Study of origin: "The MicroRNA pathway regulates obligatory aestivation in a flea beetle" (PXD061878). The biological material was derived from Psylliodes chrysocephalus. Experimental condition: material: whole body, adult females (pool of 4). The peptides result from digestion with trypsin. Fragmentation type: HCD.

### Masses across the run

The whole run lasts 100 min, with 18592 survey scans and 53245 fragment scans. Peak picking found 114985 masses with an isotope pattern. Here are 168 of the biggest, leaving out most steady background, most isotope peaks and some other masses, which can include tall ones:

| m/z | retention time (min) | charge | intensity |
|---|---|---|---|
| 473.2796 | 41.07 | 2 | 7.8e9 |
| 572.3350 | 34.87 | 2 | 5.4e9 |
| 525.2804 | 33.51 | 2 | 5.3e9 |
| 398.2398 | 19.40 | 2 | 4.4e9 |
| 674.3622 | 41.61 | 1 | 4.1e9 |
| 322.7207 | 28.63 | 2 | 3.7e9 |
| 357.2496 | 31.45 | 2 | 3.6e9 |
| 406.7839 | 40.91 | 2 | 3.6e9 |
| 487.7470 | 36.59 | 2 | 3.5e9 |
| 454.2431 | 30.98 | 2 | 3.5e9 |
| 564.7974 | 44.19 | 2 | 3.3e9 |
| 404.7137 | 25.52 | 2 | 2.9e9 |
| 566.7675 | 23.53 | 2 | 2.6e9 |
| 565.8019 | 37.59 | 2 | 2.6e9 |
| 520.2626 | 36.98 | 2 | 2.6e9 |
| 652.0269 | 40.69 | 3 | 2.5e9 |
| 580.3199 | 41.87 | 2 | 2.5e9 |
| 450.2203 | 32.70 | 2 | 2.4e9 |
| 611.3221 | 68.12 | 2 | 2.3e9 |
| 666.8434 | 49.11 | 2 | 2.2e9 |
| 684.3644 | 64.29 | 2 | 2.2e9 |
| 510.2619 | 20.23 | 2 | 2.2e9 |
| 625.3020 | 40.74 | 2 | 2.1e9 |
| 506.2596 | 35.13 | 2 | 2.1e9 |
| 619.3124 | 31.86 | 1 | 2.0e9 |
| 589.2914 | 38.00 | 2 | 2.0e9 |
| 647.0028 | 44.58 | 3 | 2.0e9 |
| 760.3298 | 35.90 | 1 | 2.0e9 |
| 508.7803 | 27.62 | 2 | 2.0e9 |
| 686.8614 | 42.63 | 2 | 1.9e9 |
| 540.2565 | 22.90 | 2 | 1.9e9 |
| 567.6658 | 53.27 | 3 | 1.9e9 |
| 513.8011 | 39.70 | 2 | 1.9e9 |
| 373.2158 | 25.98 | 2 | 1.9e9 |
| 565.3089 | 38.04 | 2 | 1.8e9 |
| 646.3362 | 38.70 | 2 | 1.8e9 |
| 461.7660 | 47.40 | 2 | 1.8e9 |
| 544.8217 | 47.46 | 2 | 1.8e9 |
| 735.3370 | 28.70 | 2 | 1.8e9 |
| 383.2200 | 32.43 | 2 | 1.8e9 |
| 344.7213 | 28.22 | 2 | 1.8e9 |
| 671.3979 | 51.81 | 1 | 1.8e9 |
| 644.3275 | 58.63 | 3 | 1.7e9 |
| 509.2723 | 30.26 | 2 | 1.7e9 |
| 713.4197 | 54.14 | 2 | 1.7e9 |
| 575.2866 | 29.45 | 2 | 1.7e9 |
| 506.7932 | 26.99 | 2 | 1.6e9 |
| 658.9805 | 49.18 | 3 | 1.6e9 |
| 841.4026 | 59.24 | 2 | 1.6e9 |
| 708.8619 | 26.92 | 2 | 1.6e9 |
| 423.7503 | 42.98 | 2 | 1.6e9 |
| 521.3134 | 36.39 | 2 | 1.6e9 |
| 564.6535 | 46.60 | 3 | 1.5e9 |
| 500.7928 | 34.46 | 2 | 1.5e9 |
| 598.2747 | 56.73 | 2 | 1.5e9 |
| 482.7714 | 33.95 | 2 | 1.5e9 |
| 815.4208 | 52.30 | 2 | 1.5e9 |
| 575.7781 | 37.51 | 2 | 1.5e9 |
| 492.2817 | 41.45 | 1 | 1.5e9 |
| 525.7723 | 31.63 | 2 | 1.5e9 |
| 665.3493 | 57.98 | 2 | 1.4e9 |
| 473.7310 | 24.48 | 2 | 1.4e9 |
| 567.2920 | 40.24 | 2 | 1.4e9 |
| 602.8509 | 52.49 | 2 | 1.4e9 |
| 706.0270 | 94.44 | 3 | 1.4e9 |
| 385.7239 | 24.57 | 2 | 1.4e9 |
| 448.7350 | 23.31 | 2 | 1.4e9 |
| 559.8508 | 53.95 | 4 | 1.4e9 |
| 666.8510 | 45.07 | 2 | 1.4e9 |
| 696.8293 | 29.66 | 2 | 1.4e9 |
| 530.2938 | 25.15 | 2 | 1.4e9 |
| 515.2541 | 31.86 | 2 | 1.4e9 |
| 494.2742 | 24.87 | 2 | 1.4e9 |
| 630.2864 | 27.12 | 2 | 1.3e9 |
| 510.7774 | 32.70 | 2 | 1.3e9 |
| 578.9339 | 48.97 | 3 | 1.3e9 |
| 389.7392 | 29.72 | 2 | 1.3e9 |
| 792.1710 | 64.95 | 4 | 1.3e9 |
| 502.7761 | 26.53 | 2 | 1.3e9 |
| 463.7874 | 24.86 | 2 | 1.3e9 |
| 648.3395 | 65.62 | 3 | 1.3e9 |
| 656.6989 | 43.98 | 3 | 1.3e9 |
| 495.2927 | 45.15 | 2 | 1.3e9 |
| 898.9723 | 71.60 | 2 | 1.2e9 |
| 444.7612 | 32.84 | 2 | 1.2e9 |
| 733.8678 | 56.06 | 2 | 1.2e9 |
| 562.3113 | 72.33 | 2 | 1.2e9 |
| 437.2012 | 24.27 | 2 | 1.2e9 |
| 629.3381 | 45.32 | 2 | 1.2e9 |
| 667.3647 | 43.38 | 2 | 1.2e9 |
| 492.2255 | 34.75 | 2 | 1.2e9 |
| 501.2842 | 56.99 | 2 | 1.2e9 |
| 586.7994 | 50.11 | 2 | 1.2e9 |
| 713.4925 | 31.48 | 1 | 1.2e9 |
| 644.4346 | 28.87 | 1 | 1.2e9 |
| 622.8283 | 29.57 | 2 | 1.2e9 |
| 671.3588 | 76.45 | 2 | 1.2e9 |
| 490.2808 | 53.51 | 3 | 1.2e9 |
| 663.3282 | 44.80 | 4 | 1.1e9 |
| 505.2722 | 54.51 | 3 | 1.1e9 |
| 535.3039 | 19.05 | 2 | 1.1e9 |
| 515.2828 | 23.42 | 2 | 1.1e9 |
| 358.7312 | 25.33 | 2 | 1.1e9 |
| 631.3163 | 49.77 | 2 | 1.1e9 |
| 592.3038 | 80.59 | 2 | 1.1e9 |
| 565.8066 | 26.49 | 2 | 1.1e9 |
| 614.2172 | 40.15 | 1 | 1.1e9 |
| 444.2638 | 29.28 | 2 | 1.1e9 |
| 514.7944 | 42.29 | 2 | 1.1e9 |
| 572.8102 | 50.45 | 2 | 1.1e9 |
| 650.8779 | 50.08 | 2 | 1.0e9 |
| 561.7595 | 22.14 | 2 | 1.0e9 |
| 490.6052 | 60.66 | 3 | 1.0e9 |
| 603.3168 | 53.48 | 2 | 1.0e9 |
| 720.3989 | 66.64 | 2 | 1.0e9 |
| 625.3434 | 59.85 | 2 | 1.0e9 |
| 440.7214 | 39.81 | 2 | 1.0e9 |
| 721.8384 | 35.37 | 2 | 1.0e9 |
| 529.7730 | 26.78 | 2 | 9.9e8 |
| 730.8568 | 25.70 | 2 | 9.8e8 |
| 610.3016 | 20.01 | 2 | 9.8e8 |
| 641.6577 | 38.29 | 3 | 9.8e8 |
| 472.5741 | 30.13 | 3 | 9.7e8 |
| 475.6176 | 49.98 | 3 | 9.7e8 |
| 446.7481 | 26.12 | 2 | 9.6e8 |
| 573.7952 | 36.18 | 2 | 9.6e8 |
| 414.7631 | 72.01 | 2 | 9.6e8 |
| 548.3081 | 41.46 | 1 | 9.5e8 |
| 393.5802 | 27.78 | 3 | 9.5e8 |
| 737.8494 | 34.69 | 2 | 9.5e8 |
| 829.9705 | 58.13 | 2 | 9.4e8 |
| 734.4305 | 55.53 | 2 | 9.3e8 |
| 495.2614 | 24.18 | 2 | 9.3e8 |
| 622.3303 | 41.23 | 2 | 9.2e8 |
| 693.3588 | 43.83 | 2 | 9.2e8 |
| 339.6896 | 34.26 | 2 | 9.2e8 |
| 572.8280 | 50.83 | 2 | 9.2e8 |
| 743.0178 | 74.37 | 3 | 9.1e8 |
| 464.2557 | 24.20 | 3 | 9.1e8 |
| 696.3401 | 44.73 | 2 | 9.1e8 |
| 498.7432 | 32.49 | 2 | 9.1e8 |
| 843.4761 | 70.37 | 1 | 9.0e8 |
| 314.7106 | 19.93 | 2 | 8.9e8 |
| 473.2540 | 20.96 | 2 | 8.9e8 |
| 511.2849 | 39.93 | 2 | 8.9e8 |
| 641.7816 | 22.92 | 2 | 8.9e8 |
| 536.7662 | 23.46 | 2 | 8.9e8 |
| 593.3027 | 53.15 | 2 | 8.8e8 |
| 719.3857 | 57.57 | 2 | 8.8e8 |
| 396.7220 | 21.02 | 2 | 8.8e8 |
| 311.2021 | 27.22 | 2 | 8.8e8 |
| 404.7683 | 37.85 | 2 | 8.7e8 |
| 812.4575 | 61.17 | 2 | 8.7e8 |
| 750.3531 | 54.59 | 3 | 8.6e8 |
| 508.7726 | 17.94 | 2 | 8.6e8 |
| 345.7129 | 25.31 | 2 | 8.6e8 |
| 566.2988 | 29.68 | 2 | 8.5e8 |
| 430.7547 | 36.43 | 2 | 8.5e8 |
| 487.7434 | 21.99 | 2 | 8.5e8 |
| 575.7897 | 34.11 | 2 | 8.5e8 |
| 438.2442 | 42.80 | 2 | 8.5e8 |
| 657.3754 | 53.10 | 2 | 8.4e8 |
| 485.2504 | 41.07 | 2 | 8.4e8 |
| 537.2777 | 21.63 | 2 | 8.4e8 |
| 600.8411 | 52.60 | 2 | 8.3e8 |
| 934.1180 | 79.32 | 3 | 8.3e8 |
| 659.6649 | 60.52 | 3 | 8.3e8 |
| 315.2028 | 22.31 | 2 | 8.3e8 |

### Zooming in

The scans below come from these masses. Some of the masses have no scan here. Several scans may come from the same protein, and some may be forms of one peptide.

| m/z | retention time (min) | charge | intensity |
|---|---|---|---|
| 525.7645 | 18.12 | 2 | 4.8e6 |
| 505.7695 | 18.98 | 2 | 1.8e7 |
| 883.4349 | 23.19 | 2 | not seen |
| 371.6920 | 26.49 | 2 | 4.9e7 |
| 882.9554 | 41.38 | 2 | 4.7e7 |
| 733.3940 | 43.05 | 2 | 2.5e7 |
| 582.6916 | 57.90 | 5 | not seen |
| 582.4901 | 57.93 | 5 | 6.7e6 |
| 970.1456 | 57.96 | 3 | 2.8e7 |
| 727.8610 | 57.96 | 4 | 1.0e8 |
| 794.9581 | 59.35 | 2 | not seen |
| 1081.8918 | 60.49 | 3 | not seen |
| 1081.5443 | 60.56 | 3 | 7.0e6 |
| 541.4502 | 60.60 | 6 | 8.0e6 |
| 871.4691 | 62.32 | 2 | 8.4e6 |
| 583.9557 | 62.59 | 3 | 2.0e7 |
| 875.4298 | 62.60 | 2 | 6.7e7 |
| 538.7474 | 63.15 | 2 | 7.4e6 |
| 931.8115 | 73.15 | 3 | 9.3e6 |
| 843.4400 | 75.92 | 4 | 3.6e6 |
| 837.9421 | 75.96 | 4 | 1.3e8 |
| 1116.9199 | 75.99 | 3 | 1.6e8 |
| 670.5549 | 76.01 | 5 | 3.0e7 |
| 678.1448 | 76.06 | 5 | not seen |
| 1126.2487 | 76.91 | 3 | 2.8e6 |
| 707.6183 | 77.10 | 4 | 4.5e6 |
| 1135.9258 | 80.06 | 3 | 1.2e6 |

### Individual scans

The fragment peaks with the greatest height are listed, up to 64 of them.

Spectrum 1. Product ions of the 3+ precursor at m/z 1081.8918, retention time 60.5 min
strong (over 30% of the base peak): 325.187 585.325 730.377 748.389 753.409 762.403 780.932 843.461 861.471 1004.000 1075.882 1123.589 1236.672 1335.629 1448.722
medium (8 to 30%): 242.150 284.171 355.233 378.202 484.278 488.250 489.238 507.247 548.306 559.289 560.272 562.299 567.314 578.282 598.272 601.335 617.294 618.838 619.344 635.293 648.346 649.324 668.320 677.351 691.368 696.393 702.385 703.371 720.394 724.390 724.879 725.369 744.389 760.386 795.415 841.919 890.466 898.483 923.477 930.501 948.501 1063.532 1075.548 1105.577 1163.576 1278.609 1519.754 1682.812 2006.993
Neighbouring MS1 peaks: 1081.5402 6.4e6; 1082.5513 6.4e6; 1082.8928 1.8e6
Call: IPVNSHFQTVLPNIYAIGDC(+57.02)IHGPMLAHK selected as M+1
Certainty: high
Ion assignments: 242.150 -> internal AIG, 284.171 -> y(2), 325.187 -> internal LPN, 488.250 -> internal PNIY, 559.289 -> internal PNIYA, 562.299 -> b(10) 2+, 618.838 -> b(11) 2+, 619.344 -> b(11) 2+ isotope, 648.346 -> b(6), 668.320 -> y(12) 2+, 696.393 -> y(6), 724.390 -> b(13) 2+, 753.409 -> y(7), 760.386 -> y(14) 2+, 780.932 -> b(14) 2+, 795.415 -> b(7), 841.919 -> y(15) 2+, 890.466 -> y(8), 923.477 -> b(8), 1004.000 -> y(18) 2+, 1075.548 -> parent-H2O 3+, 1075.882 -> parent-NH3 3+, 1105.577 -> b(10)-H2O, 1123.589 -> b(10), 1163.576 -> y(10), 1236.672 -> b(11), 1278.609 -> y(11), 1335.629 -> y(12), 1448.722 -> y(13), 1519.754 -> y(14), 1682.812 -> y(15), 2006.993 -> y(18)

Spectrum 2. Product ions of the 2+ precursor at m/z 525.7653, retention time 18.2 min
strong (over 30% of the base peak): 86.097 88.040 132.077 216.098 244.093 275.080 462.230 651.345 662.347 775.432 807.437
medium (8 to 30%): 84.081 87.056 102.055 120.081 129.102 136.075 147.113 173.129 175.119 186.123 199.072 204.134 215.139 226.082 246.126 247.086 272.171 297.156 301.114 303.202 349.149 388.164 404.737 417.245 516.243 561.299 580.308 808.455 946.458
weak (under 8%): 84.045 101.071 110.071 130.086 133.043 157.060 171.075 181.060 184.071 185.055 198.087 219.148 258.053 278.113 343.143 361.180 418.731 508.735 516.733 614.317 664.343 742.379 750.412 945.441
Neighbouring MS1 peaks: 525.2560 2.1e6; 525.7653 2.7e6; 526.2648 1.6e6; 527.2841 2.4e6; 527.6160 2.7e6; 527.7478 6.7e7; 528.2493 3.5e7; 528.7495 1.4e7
Call: NEGVAYNVGK
Certainty: high
Ion assignments: 84.045 -> Imm-E-H2O, 84.081 -> Imm-K-NH3, 87.056 -> a(1), 102.055 -> Imm-E, 129.102 -> y(1)-H2O, 130.086 -> y(1)-NH3, 136.075 -> Imm-Y, 147.113 -> y(1), 186.123 -> y(2)-H2O, 204.134 -> y(2), 216.098 -> a(2), 226.082 -> b(2)-H2O, 244.093 -> b(2), 301.114 -> b(3), 303.202 -> y(3), 349.149 -> internal AYN, 417.245 -> y(4), 580.308 -> y(5), 651.345 -> y(6), 750.412 -> y(7), 807.437 -> y(8)

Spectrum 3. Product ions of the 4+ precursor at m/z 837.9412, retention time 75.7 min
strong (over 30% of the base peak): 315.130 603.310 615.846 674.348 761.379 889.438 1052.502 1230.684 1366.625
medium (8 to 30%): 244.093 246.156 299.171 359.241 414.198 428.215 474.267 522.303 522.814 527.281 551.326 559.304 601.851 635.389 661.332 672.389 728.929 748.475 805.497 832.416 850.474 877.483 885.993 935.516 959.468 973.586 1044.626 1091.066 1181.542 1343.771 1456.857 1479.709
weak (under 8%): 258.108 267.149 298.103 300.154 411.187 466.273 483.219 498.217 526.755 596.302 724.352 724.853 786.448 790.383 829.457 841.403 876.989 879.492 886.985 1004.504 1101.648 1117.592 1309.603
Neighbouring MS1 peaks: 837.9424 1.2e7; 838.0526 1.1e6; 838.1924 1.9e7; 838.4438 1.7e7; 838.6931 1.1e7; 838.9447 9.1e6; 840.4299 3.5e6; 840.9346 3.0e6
Call: ILGTHIIGPAAGELINEAVLGQEYGASAEDIAR
Certainty: high
Ion assignments: 244.093 -> internal NE, 246.156 -> y(2), 258.108 -> internal QE, 299.171 -> internal LGQ, 300.154 -> internal GEL, 315.130 -> internal NEA, 359.241 -> y(3), 414.198 -> internal NEAV, 428.215 -> internal INEA, 474.267 -> y(4), 522.303 -> b(5), 522.814 -> b(11) 2+, 526.755 -> y(10) 2+, 551.326 -> b(12) 2+, 603.310 -> y(5), 615.846 -> b(13) 2+, 635.389 -> b(6), 672.389 -> b(14) 2+, 674.348 -> y(6), 728.929 -> b(15) 2+, 748.475 -> b(7), 761.379 -> y(7), 805.497 -> b(8), 832.416 -> y(8), 850.474 -> b(17) 2+, 876.989 -> b(18)-H2O 2+, 877.483 -> b(18)-NH3 2+, 885.993 -> b(18) 2+, 889.438 -> y(9), 973.586 -> b(10), 1044.626 -> b(11), 1052.502 -> y(10), 1101.648 -> b(12), 1181.542 -> y(11), 1230.684 -> b(13), 1309.603 -> y(12), 1343.771 -> b(14), 1366.625 -> y(13), 1456.857 -> b(15), 1479.709 -> y(14)

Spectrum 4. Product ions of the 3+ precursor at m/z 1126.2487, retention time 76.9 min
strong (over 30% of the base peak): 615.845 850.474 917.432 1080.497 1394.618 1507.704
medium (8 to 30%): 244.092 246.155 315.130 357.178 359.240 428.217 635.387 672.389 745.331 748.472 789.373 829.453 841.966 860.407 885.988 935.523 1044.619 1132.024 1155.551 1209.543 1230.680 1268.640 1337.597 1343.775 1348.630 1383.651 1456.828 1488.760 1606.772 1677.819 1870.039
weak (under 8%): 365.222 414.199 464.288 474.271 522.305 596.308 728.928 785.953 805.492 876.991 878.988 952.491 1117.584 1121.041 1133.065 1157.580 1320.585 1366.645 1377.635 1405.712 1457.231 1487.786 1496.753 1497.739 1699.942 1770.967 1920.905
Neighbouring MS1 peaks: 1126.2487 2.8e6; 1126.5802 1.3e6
Relative to scan 3, this peptide measures about 27.99 Da heavier. Shared peaks include that scan's b(14), b(14) 2+, b(15) 2+, b(17) 2+, b(18) 2+, y(2), y(3) and y(4). Moved by the same mass: scan 3's y(7) to 789.373, y(8) to 860.407, y(9) to 917.432, y(10) to 1080.497, y(11) to 1209.543.
Call: ILGTHIIGPAAGELINEAVLGQEYGAS(+27.99)AEDIAR
Certainty: fairly high
Ion assignments: 244.092 -> internal NE, 246.155 -> y(2), 315.130 -> internal NEA, 357.178 -> internal INE, 359.240 -> y(3), 414.199 -> internal NEAV, 428.217 -> internal INEA, 474.271 -> y(4), 522.305 -> b(5), 615.845 -> b(13) 2+, 635.387 -> b(6), 672.389 -> b(14) 2+, 728.928 -> b(15) 2+, 748.472 -> b(7), 785.953 -> b(16) 2+, 789.373 -> y(7), 805.492 -> b(8), 841.966 -> b(17)-NH3 2+, 850.474 -> b(17) 2+, 860.407 -> y(8), 876.991 -> b(18)-H2O 2+, 885.988 -> b(18) 2+, 917.432 -> y(9), 935.523 -> b(19) 2+, 1044.619 -> b(11), 1080.497 -> y(10), 1209.543 -> y(11), 1230.680 -> b(13), 1320.585 -> y(12)-NH3, 1337.597 -> y(12), 1343.775 -> b(14), 1394.618 -> y(13), 1496.753 -> y(29) 2+, 1507.704 -> y(14), 1606.772 -> y(15), 1677.819 -> y(16), 1699.942 -> b(17), 1770.967 -> b(18), 1870.039 -> b(19), 1920.905 -> y(18)

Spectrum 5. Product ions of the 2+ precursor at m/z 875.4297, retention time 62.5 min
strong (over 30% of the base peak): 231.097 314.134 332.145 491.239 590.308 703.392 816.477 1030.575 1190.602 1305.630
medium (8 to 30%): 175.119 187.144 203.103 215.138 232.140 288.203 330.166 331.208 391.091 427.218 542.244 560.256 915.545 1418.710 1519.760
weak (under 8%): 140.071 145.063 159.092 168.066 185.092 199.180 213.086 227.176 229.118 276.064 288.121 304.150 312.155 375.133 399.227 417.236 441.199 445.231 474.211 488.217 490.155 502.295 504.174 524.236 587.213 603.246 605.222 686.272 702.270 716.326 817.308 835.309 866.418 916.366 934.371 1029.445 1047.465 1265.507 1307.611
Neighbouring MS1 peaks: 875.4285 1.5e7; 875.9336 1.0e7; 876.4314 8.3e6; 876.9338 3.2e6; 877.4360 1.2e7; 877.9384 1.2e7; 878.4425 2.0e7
Call: TETLDC(+57.02)DVLLVC(+57.02)VGR
Certainty: high
Ion assignments: 175.119 -> y(1), 187.144 -> internal TL-CO, 199.180 -> internal LL-CO, 203.103 -> a(2), 213.086 -> b(2)-H2O, 215.138 -> internal TL, 227.176 -> internal LL, 229.118 -> internal LD, 231.097 -> b(2), 232.140 -> y(2), 276.064 -> internal DC(+57.02), 304.150 -> a(3), 312.155 -> internal TLD-H2O, 314.134 -> b(3)-H2O, 330.166 -> internal TLD, 331.208 -> y(3), 332.145 -> b(3), 375.133 -> internal C(+57.02)DV, 391.091 -> internal DC(+57.02)D, 417.236 -> a(4), 427.218 -> b(4)-H2O, 445.231 -> b(4), 474.211 -> y(4)-NH3, 488.217 -> internal C(+57.02)DVL, 491.239 -> y(4), 504.174 -> internal LDC(+57.02)D, 542.244 -> b(5)-H2O, 560.256 -> b(5), 590.308 -> y(5), 702.270 -> b(6)-H2O, 703.392 -> y(6), 816.477 -> y(7), 817.308 -> b(7)-H2O, 835.309 -> b(7), 866.418 -> parent-H2O 2+, 915.545 -> y(8), 916.366 -> b(8)-H2O, 1030.575 -> y(9), 1047.465 -> b(9), 1190.602 -> y(10), 1305.630 -> y(11), 1418.710 -> y(12), 1519.760 -> y(13)

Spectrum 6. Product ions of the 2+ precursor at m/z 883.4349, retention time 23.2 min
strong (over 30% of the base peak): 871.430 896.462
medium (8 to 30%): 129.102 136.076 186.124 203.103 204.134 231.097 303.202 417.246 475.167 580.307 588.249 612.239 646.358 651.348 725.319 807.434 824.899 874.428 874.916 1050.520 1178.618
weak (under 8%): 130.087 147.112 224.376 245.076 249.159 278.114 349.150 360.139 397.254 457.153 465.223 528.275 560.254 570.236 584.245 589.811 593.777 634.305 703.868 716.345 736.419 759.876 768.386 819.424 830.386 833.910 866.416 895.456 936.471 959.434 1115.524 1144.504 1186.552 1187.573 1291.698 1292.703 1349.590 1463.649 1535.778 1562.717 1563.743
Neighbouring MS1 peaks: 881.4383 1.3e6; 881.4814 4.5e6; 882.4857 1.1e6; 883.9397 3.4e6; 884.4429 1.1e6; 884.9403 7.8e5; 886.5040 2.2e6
Compared with scan 2, this peptide measures about 715.34 Da heavier. Shared peaks include that scan's y(1), y(2), y(3), y(4), y(5), y(6) and y(8). Shifted by that mass: scan 2's b(2) to 959.434 (b(8) here).
Call: TEEDLKNEGVAYNVGK
Certainty: high
Ion assignments: 129.102 -> y(1)-H2O, 130.087 -> y(1)-NH3, 136.076 -> Imm-Y, 147.112 -> y(1), 186.124 -> y(2)-H2O, 203.103 -> a(2), 204.134 -> y(2), 231.097 -> b(2), 245.076 -> internal ED, 278.114 -> internal YN, 303.202 -> y(3), 349.150 -> internal AYN, 360.139 -> b(3), 417.246 -> y(4), 457.153 -> b(4)-H2O, 475.167 -> b(4), 560.254 -> a(5), 570.236 -> b(5)-H2O, 580.307 -> y(5), 588.249 -> b(5), 589.811 -> y(11) 2+, 593.777 -> b(11) 2+, 646.358 -> y(12) 2+, 651.348 -> y(6), 703.868 -> y(13) 2+, 716.345 -> b(6), 759.876 -> y(14)-NH3 2+, 768.386 -> y(14) 2+, 807.434 -> y(8), 830.386 -> b(7), 874.428 -> parent-H2O 2+, 874.916 -> parent-NH3 2+, 936.471 -> y(9), 959.434 -> b(8), 1050.520 -> y(10), 1115.524 -> b(10), 1178.618 -> y(11), 1186.552 -> b(11), 1291.698 -> y(12), 1292.703 -> y(12) isotope, 1463.649 -> b(13), 1535.778 -> y(14), 1562.717 -> b(14)

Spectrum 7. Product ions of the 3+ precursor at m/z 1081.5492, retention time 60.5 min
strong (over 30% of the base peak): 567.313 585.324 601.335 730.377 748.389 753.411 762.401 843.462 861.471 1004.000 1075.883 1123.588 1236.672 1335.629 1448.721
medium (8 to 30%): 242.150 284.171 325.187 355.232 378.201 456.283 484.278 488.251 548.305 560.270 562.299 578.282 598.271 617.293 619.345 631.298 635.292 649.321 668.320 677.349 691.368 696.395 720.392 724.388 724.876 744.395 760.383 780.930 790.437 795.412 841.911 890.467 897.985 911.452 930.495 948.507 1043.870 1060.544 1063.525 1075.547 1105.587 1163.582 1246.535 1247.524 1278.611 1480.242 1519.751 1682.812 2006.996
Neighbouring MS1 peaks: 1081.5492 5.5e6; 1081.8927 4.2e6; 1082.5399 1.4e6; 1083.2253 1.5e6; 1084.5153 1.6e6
Call: IPVNSHFQTVLPNIYAIGDC(+57.02)IHGPMLAHK
Certainty: fairly high
Ion assignments: 242.150 -> internal AIG, 284.171 -> y(2), 325.187 -> internal LPN, 488.251 -> internal PNIY, 562.299 -> b(10) 2+, 631.298 -> y(11)-NH3 2+, 668.320 -> y(12) 2+, 724.388 -> b(13) 2+, 753.411 -> y(7), 760.383 -> y(14) 2+, 780.930 -> b(14) 2+, 795.412 -> b(7), 841.911 -> y(15) 2+, 890.467 -> y(8), 897.985 -> b(16) 2+, 1004.000 -> y(18) 2+, 1043.870 -> y(28) 3+, 1060.544 -> y(19) 2+, 1075.547 -> parent-H2O 3+, 1075.883 -> parent-NH3 3+, 1105.587 -> b(10)-H2O, 1123.588 -> b(10), 1163.582 -> y(10), 1236.672 -> b(11), 1278.611 -> y(11), 1335.629 -> y(12), 1448.721 -> y(13), 1480.242 -> b(27) 2+, 1519.751 -> y(14), 1682.812 -> y(15), 2006.996 -> y(18)

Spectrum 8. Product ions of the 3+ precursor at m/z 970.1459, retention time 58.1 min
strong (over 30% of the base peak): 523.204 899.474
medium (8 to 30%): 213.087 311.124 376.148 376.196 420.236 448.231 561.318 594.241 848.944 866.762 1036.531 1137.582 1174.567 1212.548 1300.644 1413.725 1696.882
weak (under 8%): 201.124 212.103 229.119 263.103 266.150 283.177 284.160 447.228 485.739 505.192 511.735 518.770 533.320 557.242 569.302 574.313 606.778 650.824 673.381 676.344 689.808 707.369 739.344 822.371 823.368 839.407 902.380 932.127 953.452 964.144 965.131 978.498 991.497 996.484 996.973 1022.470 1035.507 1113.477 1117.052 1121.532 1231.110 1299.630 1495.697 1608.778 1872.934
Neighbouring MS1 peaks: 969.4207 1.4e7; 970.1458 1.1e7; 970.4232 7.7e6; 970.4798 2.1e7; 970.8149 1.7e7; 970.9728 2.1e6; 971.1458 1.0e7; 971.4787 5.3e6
Call: GGPVHIDYNC(+57.02)VPSVIYTHPEVGWVGR
Certainty: high
Ion assignments: 201.124 -> internal ID-CO, 212.103 -> b(3), 229.119 -> internal ID, 266.150 -> internal VPS-H2O, 284.160 -> internal VPS, 420.236 -> a(5), 448.231 -> b(5), 518.770 -> y(9) 2+, 533.320 -> a(6), 557.242 -> b(10) 2+, 561.318 -> b(6), 569.302 -> y(10) 2+, 574.313 -> y(5), 606.778 -> b(11) 2+, 650.824 -> y(11) 2+, 673.381 -> y(6), 676.344 -> b(7), 689.808 -> b(13)-H2O 2+, 707.369 -> y(12) 2+, 739.344 -> b(14)-H2O 2+, 839.407 -> b(8), 848.944 -> y(15) 2+, 899.474 -> y(8), 932.127 -> y(24) 3+, 953.452 -> b(9), 964.144 -> parent-H2O 3+, 978.498 -> y(17) 2+, 996.484 -> b(18)-H2O 2+, 996.973 -> b(18)-NH3 2+, 1035.507 -> y(18) 2+, 1036.531 -> y(9), 1113.477 -> b(10), 1117.052 -> y(19) 2+, 1137.582 -> y(10), 1174.567 -> y(20) 2+, 1212.548 -> b(11), 1231.110 -> y(21) 2+, 1299.630 -> y(22) 2+, 1300.644 -> y(11), 1413.725 -> y(12), 1495.697 -> b(14), 1608.778 -> b(15), 1696.882 -> y(15)

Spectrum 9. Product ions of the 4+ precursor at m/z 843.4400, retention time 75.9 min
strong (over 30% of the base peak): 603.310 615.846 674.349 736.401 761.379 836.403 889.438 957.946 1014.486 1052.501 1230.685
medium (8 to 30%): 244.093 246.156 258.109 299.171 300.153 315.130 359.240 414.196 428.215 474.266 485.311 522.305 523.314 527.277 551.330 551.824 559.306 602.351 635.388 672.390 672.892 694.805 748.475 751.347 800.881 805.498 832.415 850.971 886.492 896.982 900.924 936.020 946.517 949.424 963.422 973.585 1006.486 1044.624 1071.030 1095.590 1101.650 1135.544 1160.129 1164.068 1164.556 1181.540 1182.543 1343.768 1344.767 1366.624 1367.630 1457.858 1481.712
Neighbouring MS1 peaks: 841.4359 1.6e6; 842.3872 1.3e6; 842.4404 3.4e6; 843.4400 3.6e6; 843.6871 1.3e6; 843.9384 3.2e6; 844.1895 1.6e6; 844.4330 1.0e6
Compared with scan 3, the neutral mass is about 22.00 Da heavier. The peaks in common include that scan's y(5), y(6), y(7), y(8), y(9), y(10), y(11) and y(13). Moved by the same mass, divided by the ion's charge: scan 3's b(18) 2+ to 896.982.
Call: ILGTHIIGPAAGELINEAVLGQEYGASAEDIAR, carrying a sodium ion in place of a proton (+21.982 Da) at an undetermined site
Certainty: fairly high
Ion assignments: 246.156 -> y(2), 258.109 -> internal QE, 299.171 -> internal LGQ, 315.130 -> internal GQE, 359.240 -> y(3), 428.215 -> internal LGQE, 474.266 -> y(4), 522.305 -> b(5), 551.330 -> b(12) 2+, 603.310 -> y(5), 615.846 -> b(13) 2+, 635.388 -> b(6), 672.390 -> b(14) 2+, 672.892 -> b(14) 2+ isotope, 674.349 -> y(6), 748.475 -> b(7), 761.379 -> y(7), 805.498 -> b(8), 832.415 -> y(8), 889.438 -> y(9), 896.982 -> b(18) 2+, 900.924 -> y(17) 2+, 946.517 -> b(19) 2+, 949.424 -> y(18)-NH3 2+, 957.946 -> y(18) 2+, 973.585 -> b(10), 1014.486 -> y(19) 2+, 1044.624 -> b(11), 1052.501 -> y(10), 1071.030 -> y(20) 2+, 1095.590 -> b(22) 2+, 1101.650 -> b(12), 1135.544 -> y(21) 2+, 1160.129 -> b(23) 2+, 1164.068 -> y(22) 2+, 1181.540 -> y(11), 1182.543 -> y(11) isotope, 1230.685 -> b(13), 1343.768 -> b(14), 1344.767 -> b(14) isotope, 1366.624 -> y(13), 1367.630 -> y(13) isotope

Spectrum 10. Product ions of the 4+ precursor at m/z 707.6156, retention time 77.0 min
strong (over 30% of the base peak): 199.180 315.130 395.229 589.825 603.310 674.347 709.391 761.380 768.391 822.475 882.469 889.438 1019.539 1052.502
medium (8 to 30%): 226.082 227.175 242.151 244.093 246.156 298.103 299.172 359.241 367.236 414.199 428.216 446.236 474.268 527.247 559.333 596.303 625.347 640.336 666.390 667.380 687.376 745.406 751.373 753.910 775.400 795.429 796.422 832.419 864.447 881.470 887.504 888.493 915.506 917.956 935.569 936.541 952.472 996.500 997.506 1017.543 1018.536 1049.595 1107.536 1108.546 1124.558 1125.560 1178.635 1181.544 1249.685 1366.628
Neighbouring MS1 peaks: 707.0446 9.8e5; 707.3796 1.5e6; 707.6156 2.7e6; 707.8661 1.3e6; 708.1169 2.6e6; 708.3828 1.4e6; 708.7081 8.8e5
Compared with scan 3, the neutral mass is about 521.30 Da lighter. Recurring here: scan 3's y(5), y(6), y(7), y(8), y(9), y(10), y(11) and y(13). Moved by the same mass: that scan's b(7) to 227.175 (b(2) here), b(13) to 709.391 (b(8) here), b(14) to 822.475 (b(9) here).
Call: IIGPAAGELINEAVLGQEYGASAEDIAR
Certainty: high
Ion assignments: 199.180 -> a(2), 226.082 -> internal NE-H2O, 227.175 -> b(2), 244.093 -> internal NE, 246.156 -> y(2), 299.172 -> internal LGQ, 315.130 -> internal NEA, 359.241 -> y(3), 414.199 -> internal NEAV, 428.216 -> internal INEA, 474.268 -> y(4), 603.310 -> y(5), 674.347 -> y(6), 709.391 -> b(8), 761.380 -> y(7), 822.475 -> b(9), 832.419 -> y(8), 889.438 -> y(9), 1049.595 -> b(11), 1052.502 -> y(10), 1124.558 -> y(21) 2+, 1178.635 -> b(12), 1181.544 -> y(11), 1249.685 -> b(13), 1366.628 -> y(13)

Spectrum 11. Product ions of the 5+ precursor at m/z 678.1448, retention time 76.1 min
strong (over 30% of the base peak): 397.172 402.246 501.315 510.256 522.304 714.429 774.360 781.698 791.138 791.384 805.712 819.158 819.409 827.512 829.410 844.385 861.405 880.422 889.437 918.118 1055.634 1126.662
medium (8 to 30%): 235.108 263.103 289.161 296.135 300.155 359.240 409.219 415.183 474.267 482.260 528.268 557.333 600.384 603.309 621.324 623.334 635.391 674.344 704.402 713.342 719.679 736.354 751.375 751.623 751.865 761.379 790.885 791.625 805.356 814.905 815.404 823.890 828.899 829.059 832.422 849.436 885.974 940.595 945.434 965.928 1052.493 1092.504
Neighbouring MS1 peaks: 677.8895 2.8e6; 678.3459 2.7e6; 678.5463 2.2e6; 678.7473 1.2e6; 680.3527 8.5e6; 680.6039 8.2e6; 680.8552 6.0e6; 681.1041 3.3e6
Call: ILGTHIIGPAAGELINEAVLGQEYGASAEDIAR + a calcium ion in place of two protons (+37.947 Da) (site open)
Certainty: low
Ion assignments: 359.240 -> y(3), 474.267 -> y(4), 522.304 -> b(5), 603.309 -> y(5), 635.391 -> b(6), 674.344 -> y(6), 761.379 -> y(7), 832.422 -> y(8), 844.385 -> y(16) 2+, 889.437 -> y(9), 965.928 -> y(18) 2+, 1052.493 -> y(10)

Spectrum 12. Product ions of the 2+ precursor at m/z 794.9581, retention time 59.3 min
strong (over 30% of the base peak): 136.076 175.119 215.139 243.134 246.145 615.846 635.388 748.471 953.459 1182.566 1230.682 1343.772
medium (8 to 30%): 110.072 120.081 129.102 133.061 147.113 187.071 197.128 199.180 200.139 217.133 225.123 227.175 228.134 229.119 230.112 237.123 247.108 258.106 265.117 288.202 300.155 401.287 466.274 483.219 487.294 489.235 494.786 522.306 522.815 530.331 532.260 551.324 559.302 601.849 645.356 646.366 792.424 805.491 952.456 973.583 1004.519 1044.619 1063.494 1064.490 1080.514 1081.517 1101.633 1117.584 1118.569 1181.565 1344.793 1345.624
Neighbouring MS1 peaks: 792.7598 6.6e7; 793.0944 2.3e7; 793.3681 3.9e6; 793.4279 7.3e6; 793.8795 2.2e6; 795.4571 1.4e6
Against scan 3, the neutral mass is about 1759.83 Da lighter. Recurring here: that scan's b(10), b(11), b(11) 2+, b(12), b(12) 2+, b(13), b(13) 2+ and b(14).
Call: ILGTHIIGPAAGELIN
Certainty: high
Ion assignments: 110.072 -> Imm-H, 133.061 -> y(1), 199.180 -> a(2), 227.175 -> b(2), 228.134 -> y(2)-H2O, 229.119 -> y(2)-NH3, 246.145 -> y(2), 258.106 -> internal AGE, 300.155 -> internal GEL, 487.294 -> b(10) 2+, 522.306 -> b(5), 522.815 -> b(11) 2+, 551.324 -> b(12) 2+, 615.846 -> b(13) 2+, 635.388 -> b(6), 748.471 -> b(7), 805.491 -> b(8), 973.583 -> b(10), 1044.619 -> b(11), 1101.633 -> b(12), 1230.682 -> b(13), 1343.772 -> b(14)

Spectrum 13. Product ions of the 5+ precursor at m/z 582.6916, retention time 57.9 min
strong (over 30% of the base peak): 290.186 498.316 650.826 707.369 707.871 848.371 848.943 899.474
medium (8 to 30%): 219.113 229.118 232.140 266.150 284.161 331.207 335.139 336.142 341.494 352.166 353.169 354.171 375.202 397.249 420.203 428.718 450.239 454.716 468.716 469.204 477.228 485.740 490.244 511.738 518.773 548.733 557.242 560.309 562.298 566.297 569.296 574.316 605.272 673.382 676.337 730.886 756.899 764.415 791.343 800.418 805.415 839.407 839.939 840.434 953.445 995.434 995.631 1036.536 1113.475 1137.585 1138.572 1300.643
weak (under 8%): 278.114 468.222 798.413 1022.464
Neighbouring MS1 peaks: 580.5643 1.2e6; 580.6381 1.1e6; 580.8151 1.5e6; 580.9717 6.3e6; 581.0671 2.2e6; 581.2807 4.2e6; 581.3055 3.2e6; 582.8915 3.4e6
Call: GGPVHIDYNC(+57.02)VPSVIYTHPEVGWVGR selected as M+1
Certainty: high
Ion assignments: 229.118 -> internal ID, 232.140 -> y(2), 266.150 -> internal VPS-H2O, 278.114 -> internal YN, 284.161 -> internal VPS, 331.207 -> y(3), 420.203 -> b(8) 2+, 450.239 -> y(8) 2+, 468.222 -> b(9)-H2O 2+, 468.716 -> b(9)-NH3 2+, 477.228 -> b(9) 2+, 518.773 -> y(9) 2+, 548.733 -> b(10)-NH3 2+, 557.242 -> b(10) 2+, 560.309 -> internal PSVIY, 562.298 -> internal PVHID, 566.297 -> y(15) 3+, 569.296 -> y(10) 2+, 574.316 -> y(5), 650.826 -> y(11) 2+, 673.382 -> y(6), 676.337 -> b(7), 707.369 -> y(12) 2+, 707.871 -> y(12) 2+ isotope, 756.899 -> y(13) 2+, 800.418 -> y(14) 2+, 839.407 -> b(8), 839.939 -> y(15)-H2O 2+, 840.434 -> y(15)-NH3 2+, 848.943 -> y(15) 2+, 899.474 -> y(8), 953.445 -> b(9), 1036.536 -> y(9), 1113.475 -> b(10), 1137.585 -> y(10), 1300.643 -> y(11)

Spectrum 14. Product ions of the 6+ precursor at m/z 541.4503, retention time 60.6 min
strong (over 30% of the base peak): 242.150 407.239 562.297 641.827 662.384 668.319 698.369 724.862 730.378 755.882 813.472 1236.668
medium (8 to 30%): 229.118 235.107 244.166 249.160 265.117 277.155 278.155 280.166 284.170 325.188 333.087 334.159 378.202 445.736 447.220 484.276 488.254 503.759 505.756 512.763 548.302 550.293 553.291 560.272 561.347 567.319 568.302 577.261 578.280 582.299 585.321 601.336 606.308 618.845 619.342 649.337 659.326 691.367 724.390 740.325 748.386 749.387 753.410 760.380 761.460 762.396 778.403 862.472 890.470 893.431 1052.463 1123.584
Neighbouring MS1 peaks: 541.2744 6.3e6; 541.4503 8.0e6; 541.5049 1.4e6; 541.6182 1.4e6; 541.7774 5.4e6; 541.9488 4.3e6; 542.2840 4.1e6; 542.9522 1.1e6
Call: IPVNSHFQTVLPNIYAIGDC(+57.02)IHGPMLAHK selected as M+1
Certainty: fairly high
Ion assignments: 242.150 -> internal AIG, 284.170 -> y(2), 325.188 -> internal LPN, 333.087 -> internal GDC(+57.02), 445.736 -> y(8) 2+, 488.254 -> internal PNIY, 503.759 -> b(9)-H2O 2+, 512.763 -> b(9) 2+, 553.291 -> b(10)-H2O 2+, 562.297 -> b(10) 2+, 582.299 -> y(10) 2+, 618.845 -> b(11) 2+, 619.342 -> b(11) 2+ isotope, 649.337 -> parent 5+, 659.326 -> y(12)-H2O 2+, 668.319 -> y(12) 2+, 724.390 -> b(13) 2+, 724.862 -> y(13) 2+, 753.410 -> y(7), 760.380 -> y(14) 2+, 778.403 -> b(7)-NH3, 862.472 -> b(15) 2+, 890.470 -> y(8), 1123.584 -> b(10), 1236.668 -> b(11)

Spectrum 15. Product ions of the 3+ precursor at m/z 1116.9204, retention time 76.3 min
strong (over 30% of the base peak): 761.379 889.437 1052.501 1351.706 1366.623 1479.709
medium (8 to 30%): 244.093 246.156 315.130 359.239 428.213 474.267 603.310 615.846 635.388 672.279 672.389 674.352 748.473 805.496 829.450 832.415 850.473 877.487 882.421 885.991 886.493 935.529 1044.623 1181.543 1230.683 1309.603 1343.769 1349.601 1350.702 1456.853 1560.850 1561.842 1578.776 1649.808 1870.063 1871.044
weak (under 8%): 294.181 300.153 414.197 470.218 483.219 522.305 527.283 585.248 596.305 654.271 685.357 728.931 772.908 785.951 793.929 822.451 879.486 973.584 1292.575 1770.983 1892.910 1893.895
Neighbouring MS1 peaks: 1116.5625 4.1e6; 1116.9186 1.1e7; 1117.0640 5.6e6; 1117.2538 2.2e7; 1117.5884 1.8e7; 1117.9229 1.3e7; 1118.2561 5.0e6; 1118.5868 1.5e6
Same neutral mass as scan 3, in a different charge state. Recurring here: that scan's y(7), y(8), y(9), y(10), y(11), y(12), y(13) and y(14).
Call: ILGTHIIGPAAGELINEAVLGQEYGASAEDIAR
Certainty: high
Ion assignments: 244.093 -> internal NE, 246.156 -> y(2), 300.153 -> internal GEL, 315.130 -> internal NEA, 359.239 -> y(3), 414.197 -> internal NEAV, 428.213 -> internal INEA, 474.267 -> y(4), 522.305 -> b(5), 603.310 -> y(5), 615.846 -> b(13) 2+, 635.388 -> b(6), 672.389 -> b(14) 2+, 674.352 -> y(6), 728.931 -> b(15) 2+, 748.473 -> b(7), 761.379 -> y(7), 785.951 -> b(16) 2+, 805.496 -> b(8), 832.415 -> y(8), 850.473 -> b(17) 2+, 877.487 -> b(18)-NH3 2+, 885.991 -> b(18) 2+, 886.493 -> b(18) 2+ isotope, 889.437 -> y(9), 935.529 -> b(19) 2+, 973.584 -> b(10), 1044.623 -> b(11), 1052.501 -> y(10), 1181.543 -> y(11), 1230.683 -> b(13), 1292.575 -> y(12)-NH3, 1309.603 -> y(12), 1343.769 -> b(14), 1349.601 -> y(13)-NH3, 1366.623 -> y(13), 1456.853 -> b(15), 1479.709 -> y(14), 1578.776 -> y(15), 1649.808 -> y(16), 1770.983 -> b(18), 1892.910 -> y(18)

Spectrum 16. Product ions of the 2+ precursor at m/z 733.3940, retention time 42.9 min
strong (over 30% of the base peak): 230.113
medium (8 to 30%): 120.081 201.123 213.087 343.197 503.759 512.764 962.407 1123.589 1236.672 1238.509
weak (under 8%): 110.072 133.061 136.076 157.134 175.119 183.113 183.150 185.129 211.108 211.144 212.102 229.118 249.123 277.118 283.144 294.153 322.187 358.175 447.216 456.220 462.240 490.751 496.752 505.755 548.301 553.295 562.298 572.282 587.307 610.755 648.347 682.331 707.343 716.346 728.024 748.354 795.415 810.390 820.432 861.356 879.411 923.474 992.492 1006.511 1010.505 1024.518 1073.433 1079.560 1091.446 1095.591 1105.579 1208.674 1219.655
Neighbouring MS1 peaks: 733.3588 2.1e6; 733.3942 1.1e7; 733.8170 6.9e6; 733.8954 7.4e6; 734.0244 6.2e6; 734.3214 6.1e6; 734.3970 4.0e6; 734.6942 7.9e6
Relative to scan 7, the neutral mass is about 1776.85 Da lighter. The peaks in common include scan 7's b(7), b(10), b(10) 2+ and b(11).
Call: IPVNSHFQTVLPN
Certainty: high
Ion assignments: 110.072 -> Imm-H, 120.081 -> Imm-F, 133.061 -> y(1), 183.113 -> internal TV-H2O, 183.150 -> a(2), 201.123 -> internal TV, 211.144 -> b(2), 212.102 -> y(2)-H2O, 213.087 -> y(2)-NH3, 230.113 -> y(2), 343.197 -> y(3), 462.240 -> b(8) 2+, 503.759 -> b(9)-H2O 2+, 512.764 -> b(9) 2+, 553.295 -> b(10)-H2O 2+, 562.298 -> b(10) 2+, 648.347 -> b(6), 682.331 -> internal PVNSHF, 795.415 -> b(7), 923.474 -> b(8), 1006.511 -> b(9)-H2O, 1024.518 -> b(9), 1095.591 -> a(10), 1105.579 -> b(10)-H2O, 1123.589 -> b(10), 1208.674 -> a(11), 1219.655 -> b(11)-NH3, 1236.672 -> b(11)

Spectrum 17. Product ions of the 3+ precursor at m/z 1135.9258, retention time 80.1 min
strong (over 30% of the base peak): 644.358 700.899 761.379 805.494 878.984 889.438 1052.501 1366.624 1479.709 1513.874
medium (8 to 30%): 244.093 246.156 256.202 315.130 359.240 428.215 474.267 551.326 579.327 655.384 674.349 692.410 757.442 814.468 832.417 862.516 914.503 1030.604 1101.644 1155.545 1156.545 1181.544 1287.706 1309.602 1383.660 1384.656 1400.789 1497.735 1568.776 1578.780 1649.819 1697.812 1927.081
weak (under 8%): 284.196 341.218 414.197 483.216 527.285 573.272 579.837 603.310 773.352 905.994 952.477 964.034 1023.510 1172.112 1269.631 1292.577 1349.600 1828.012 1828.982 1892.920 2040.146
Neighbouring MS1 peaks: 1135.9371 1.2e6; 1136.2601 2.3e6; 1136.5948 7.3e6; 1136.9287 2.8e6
Call: (+57.02)-ILGTHIIGPAAGELINEAVLGQEYGASAEDIAR
Certainty: very low
Runners-up: ILGTH(+57.02)IIGPAAGELINEAVLGQEYGASAEDIAR (very low)
Ion assignments under the best match: 244.093 -> internal NE, 246.156 -> y(2), 256.202 -> a(2), 284.196 -> b(2), 315.130 -> internal NEA, 341.218 -> b(3), 359.240 -> y(3), 414.197 -> internal NEAV, 428.215 -> internal INEA, 474.267 -> y(4), 551.326 -> b(11) 2+, 579.327 -> b(5), 579.837 -> b(12) 2+, 603.310 -> y(5), 644.358 -> b(13) 2+, 674.349 -> y(6), 692.410 -> b(6), 700.899 -> b(14) 2+, 757.442 -> b(15) 2+, 761.379 -> y(7), 805.494 -> b(7), 814.468 -> b(16) 2+, 832.417 -> y(8), 862.516 -> b(8), 878.984 -> b(17) 2+, 889.438 -> y(9), 905.994 -> b(18)-NH3 2+, 914.503 -> b(18) 2+, 964.034 -> b(19) 2+, 1030.604 -> b(10), 1052.501 -> y(10), 1101.644 -> b(11), 1181.544 -> y(11), 1287.706 -> b(13), 1292.577 -> y(12)-NH3, 1309.602 -> y(12), 1349.600 -> y(13)-NH3, 1366.624 -> y(13), 1400.789 -> b(14), 1479.709 -> y(14), 1513.874 -> b(15), 1578.780 -> y(15), 1649.819 -> y(16), 1828.012 -> b(18), 1927.081 -> b(19), 2040.146 -> b(20)

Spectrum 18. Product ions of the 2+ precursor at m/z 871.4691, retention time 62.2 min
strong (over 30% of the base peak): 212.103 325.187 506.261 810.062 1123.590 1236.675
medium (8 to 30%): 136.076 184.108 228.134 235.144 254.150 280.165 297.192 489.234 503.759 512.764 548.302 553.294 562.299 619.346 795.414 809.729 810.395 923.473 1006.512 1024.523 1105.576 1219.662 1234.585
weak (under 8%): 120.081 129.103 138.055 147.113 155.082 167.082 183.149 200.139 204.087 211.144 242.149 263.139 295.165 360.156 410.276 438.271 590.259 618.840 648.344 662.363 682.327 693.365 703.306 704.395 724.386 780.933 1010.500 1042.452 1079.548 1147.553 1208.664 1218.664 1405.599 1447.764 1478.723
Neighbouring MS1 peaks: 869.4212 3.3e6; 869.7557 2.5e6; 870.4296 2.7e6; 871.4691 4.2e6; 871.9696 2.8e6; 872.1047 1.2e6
Relative to scan 16, the neutral mass is about 276.15 Da heavier. The peaks in common include scan 16's b(6), b(7), b(8), b(9), b(9) 2+, b(10), b(10) 2+ and b(11). Moved by the same mass: that scan's y(2) to 506.261 (y(4) here), y(3) to 619.346 (y(5) here).
Call: IPVNSHFQTVLPNIY
Certainty: high
Ion assignments: 120.081 -> Imm-F, 136.076 -> Imm-Y, 183.149 -> a(2), 184.108 -> internal PN-CO, 200.139 -> internal NI-CO, 211.144 -> b(2), 212.103 -> internal PN, 228.134 -> internal NI, 295.165 -> y(2), 325.187 -> internal LPN, 438.271 -> internal LPNI, 489.234 -> y(4)-NH3, 503.759 -> b(9)-H2O 2+, 506.261 -> y(4), 512.764 -> b(9) 2+, 553.294 -> b(10)-H2O 2+, 562.299 -> b(10) 2+, 618.840 -> b(11) 2+, 619.346 -> y(5), 648.344 -> b(6), 682.327 -> internal PVNSHF, 724.386 -> b(13) 2+, 780.933 -> b(14) 2+, 795.414 -> b(7), 923.473 -> b(8), 1006.512 -> b(9)-H2O, 1024.523 -> b(9), 1105.576 -> b(10)-H2O, 1123.590 -> b(10), 1218.664 -> b(11)-H2O, 1236.675 -> b(11), 1447.764 -> b(13)

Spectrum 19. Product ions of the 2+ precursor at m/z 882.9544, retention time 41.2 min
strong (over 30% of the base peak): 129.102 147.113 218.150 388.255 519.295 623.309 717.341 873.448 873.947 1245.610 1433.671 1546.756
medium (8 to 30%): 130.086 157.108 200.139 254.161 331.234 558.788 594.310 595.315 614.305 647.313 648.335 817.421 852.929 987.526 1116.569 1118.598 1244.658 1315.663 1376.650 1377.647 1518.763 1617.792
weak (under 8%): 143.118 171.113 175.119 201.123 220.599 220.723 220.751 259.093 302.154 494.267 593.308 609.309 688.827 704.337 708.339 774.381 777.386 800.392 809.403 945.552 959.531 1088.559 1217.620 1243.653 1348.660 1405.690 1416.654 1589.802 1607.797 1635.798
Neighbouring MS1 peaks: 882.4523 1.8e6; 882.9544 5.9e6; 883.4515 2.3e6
Call: RPYTEGLGLEEMGIAK selected as M+1
Certainty: high
Ion assignments: 129.102 -> y(1)-H2O, 130.086 -> y(1)-NH3, 143.118 -> internal GL-CO, 147.113 -> y(1), 171.113 -> internal GL, 200.139 -> y(2)-H2O, 201.123 -> y(2)-NH3, 218.150 -> y(2), 254.161 -> b(2), 259.093 -> internal EE, 302.154 -> internal MGI, 331.234 -> y(3), 388.255 -> y(4), 494.267 -> b(9) 2+, 519.295 -> y(5), 558.788 -> b(10) 2+, 614.305 -> b(11)-H2O 2+, 623.309 -> b(11) 2+, 647.313 -> b(5), 648.335 -> y(6), 688.827 -> b(12) 2+, 704.337 -> b(6), 708.339 -> b(13)-H2O 2+, 717.341 -> b(13) 2+, 777.386 -> y(7), 800.392 -> b(7)-NH3, 809.403 -> b(15) 2+, 817.421 -> b(7), 873.448 -> parent-H2O 2+, 873.947 -> parent-NH3 2+, 959.531 -> a(9), 987.526 -> b(9), 1116.569 -> b(10), 1217.620 -> a(11), 1245.610 -> b(11), 1348.660 -> a(12), 1376.650 -> b(12), 1377.647 -> b(12) isotope, 1416.654 -> b(13)-NH3, 1433.671 -> b(13), 1518.763 -> a(14), 1546.756 -> b(14), 1589.802 -> a(15), 1607.797 -> y(15), 1617.792 -> b(15)

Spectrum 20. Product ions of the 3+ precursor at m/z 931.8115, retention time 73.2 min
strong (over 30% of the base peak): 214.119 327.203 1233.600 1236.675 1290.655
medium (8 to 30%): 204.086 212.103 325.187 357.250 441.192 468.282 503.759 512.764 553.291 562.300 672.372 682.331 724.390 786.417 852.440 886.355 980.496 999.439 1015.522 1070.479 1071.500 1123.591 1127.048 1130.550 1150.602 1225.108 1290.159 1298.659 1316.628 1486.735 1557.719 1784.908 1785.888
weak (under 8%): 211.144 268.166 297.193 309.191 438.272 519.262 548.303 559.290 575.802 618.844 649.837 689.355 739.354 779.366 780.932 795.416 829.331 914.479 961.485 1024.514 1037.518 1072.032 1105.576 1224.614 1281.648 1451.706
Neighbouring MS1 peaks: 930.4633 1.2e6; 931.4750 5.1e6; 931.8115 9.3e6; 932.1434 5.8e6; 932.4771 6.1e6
Against scan 7, this peptide measures about 449.21 Da lighter. Shared peaks include scan 7's b(7), b(10), b(10) 2+, b(11), b(13) 2+ and b(14) 2+.
Call: IPVNSHFQTVLPNIYAIGDC(+57.02)IHGPM
Certainty: fairly high
Ion assignments: 211.144 -> b(2), 325.187 -> internal LPN, 438.272 -> internal LPNI, 441.192 -> y(4), 503.759 -> b(9)-H2O 2+, 512.764 -> b(9) 2+, 553.291 -> b(10)-H2O 2+, 559.290 -> internal PNIYA, 562.300 -> b(10) 2+, 618.844 -> b(11) 2+, 672.372 -> internal PNIYAI, 682.331 -> internal PVNSHF, 724.390 -> b(13) 2+, 779.366 -> y(14) 2+, 780.932 -> b(14) 2+, 795.416 -> b(7), 829.331 -> y(7), 886.355 -> y(8), 999.439 -> y(9), 1024.514 -> b(9), 1070.479 -> y(10), 1105.576 -> b(10)-H2O, 1123.591 -> b(10), 1233.600 -> y(22)-H2O 2+, 1236.675 -> b(11), 1557.719 -> y(14)

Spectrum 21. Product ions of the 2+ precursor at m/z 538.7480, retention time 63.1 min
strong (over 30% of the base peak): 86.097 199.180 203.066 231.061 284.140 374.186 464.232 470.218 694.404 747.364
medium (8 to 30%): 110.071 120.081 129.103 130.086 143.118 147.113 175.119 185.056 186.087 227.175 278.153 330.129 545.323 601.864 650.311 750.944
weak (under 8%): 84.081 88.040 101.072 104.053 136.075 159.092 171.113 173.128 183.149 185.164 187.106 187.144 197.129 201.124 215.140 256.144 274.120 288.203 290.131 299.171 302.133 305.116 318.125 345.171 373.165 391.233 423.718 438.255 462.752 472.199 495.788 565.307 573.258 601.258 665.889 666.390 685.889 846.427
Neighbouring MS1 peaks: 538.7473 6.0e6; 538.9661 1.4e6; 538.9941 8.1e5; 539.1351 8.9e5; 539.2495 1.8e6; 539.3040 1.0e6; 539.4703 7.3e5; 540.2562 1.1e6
Call: DDVPWWMK
Certainty: high
Ion assignments: 84.081 -> Imm-K-NH3, 88.040 -> a(1), 104.053 -> Imm-M, 129.103 -> y(1)-H2O, 130.086 -> y(1)-NH3, 147.113 -> y(1), 159.092 -> Imm-W, 203.066 -> a(2), 231.061 -> b(2), 278.153 -> y(2), 302.133 -> a(3), 330.129 -> b(3), 374.186 -> y(5) 2+, 423.718 -> y(6) 2+, 464.232 -> y(3), 470.218 -> internal PWW, 601.258 -> internal PWWM, 650.311 -> y(4), 747.364 -> y(5), 846.427 -> y(6)

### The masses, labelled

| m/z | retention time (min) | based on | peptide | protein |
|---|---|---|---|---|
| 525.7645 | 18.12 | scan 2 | NEGVAYNVGK | Dihydrolipoyl dehydrogenase (A0A9P0G820) |
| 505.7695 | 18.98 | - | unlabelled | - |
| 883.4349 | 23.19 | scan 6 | TEEDLKNEGVAYNVGK | Dihydrolipoyl dehydrogenase (A0A9P0G820) |
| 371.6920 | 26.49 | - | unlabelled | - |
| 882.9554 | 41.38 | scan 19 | RPYTEGLGLEEMGIAK selected as M+1 | Dihydrolipoyl dehydrogenase (A0A9P0G820) |
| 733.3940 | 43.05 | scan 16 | IPVNSHFQTVLPN | Dihydrolipoyl dehydrogenase (A0A9P0G820) |
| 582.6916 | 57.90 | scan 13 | GGPVHIDYNC(+57.02)VPSVIYTHPEVGWVGR selected as M+1 | Dihydrolipoyl dehydrogenase (A0A9P0G820) |
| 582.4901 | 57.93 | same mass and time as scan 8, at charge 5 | GGPVHIDYNC(+57.02)VPSVIYTHPEVGWVGR | Dihydrolipoyl dehydrogenase (A0A9P0G820) |
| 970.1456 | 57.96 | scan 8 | GGPVHIDYNC(+57.02)VPSVIYTHPEVGWVGR | Dihydrolipoyl dehydrogenase (A0A9P0G820) |
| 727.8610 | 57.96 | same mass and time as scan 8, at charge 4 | GGPVHIDYNC(+57.02)VPSVIYTHPEVGWVGR | Dihydrolipoyl dehydrogenase (A0A9P0G820) |
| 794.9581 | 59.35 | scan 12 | ILGTHIIGPAAGELIN | Dihydrolipoyl dehydrogenase (A0A9P0G820) |
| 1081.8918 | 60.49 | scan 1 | IPVNSHFQTVLPNIYAIGDC(+57.02)IHGPMLAHK selected as M+1 | Dihydrolipoyl dehydrogenase (A0A9P0G820) |
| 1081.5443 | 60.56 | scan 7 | IPVNSHFQTVLPNIYAIGDC(+57.02)IHGPMLAHK | Dihydrolipoyl dehydrogenase (A0A9P0G820) |
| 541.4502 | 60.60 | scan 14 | IPVNSHFQTVLPNIYAIGDC(+57.02)IHGPMLAHK selected as M+1 | Dihydrolipoyl dehydrogenase (A0A9P0G820) |
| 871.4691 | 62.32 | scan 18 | IPVNSHFQTVLPNIY | Dihydrolipoyl dehydrogenase (A0A9P0G820) |
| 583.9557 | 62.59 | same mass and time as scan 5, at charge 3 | TETLDC(+57.02)DVLLVC(+57.02)VGR | Dihydrolipoyl dehydrogenase (A0A9P0G820) |
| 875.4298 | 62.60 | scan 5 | TETLDC(+57.02)DVLLVC(+57.02)VGR | Dihydrolipoyl dehydrogenase (A0A9P0G820) |
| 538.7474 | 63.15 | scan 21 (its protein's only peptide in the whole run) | DDVPWWMK | Calcium channel flower (A0A9P0D3N0) (rests on one peptide) |
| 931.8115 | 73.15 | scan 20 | IPVNSHFQTVLPNIYAIGDC(+57.02)IHGPM | Dihydrolipoyl dehydrogenase (A0A9P0G820) |
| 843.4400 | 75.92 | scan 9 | ILGTHIIGPAAGELINEAVLGQEYGASAEDIAR, carrying a sodium ion in place of a proton (+21.982 Da) at an undetermined site | Dihydrolipoyl dehydrogenase (A0A9P0G820) |
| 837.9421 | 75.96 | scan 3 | ILGTHIIGPAAGELINEAVLGQEYGASAEDIAR | Dihydrolipoyl dehydrogenase (A0A9P0G820) |
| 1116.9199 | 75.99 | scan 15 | ILGTHIIGPAAGELINEAVLGQEYGASAEDIAR | Dihydrolipoyl dehydrogenase (A0A9P0G820) |
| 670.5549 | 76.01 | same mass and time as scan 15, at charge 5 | ILGTHIIGPAAGELINEAVLGQEYGASAEDIAR | Dihydrolipoyl dehydrogenase (A0A9P0G820) |
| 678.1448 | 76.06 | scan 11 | ILGTHIIGPAAGELINEAVLGQEYGASAEDIAR and a calcium ion in place of two protons (+37.947 Da), position not fixed by the fragments (only a guess) | Dihydrolipoyl dehydrogenase (A0A9P0G820), if the peptide is right |
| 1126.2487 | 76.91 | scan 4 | ILGTHIIGPAAGELINEAVLGQEYGAS(+27.99)AEDIAR | Dihydrolipoyl dehydrogenase (A0A9P0G820) |
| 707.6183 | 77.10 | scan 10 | IIGPAAGELINEAVLGQEYGASAEDIAR | Dihydrolipoyl dehydrogenase (A0A9P0G820) |
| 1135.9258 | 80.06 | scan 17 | (+57.02)-ILGTHIIGPAAGELINEAVLGQEYGASAEDIAR (only a guess) | Dihydrolipoyl dehydrogenase (A0A9P0G820), if the peptide is right |

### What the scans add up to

- Scans 1, 2, 3, 4, 5, 6, 7, 8, 9, 10, 12, 13, 14, 15, 16, 18, 19 and 20: 12 peptides of Dihydrolipoyl dehydrogenase (PSYICH_LOCUS2886, A0A9P0G820). These scans cover residues 298-328, 334-362, 376-417 and 447-479 of its 506 residues. Scans 11 and 17 may belong here too.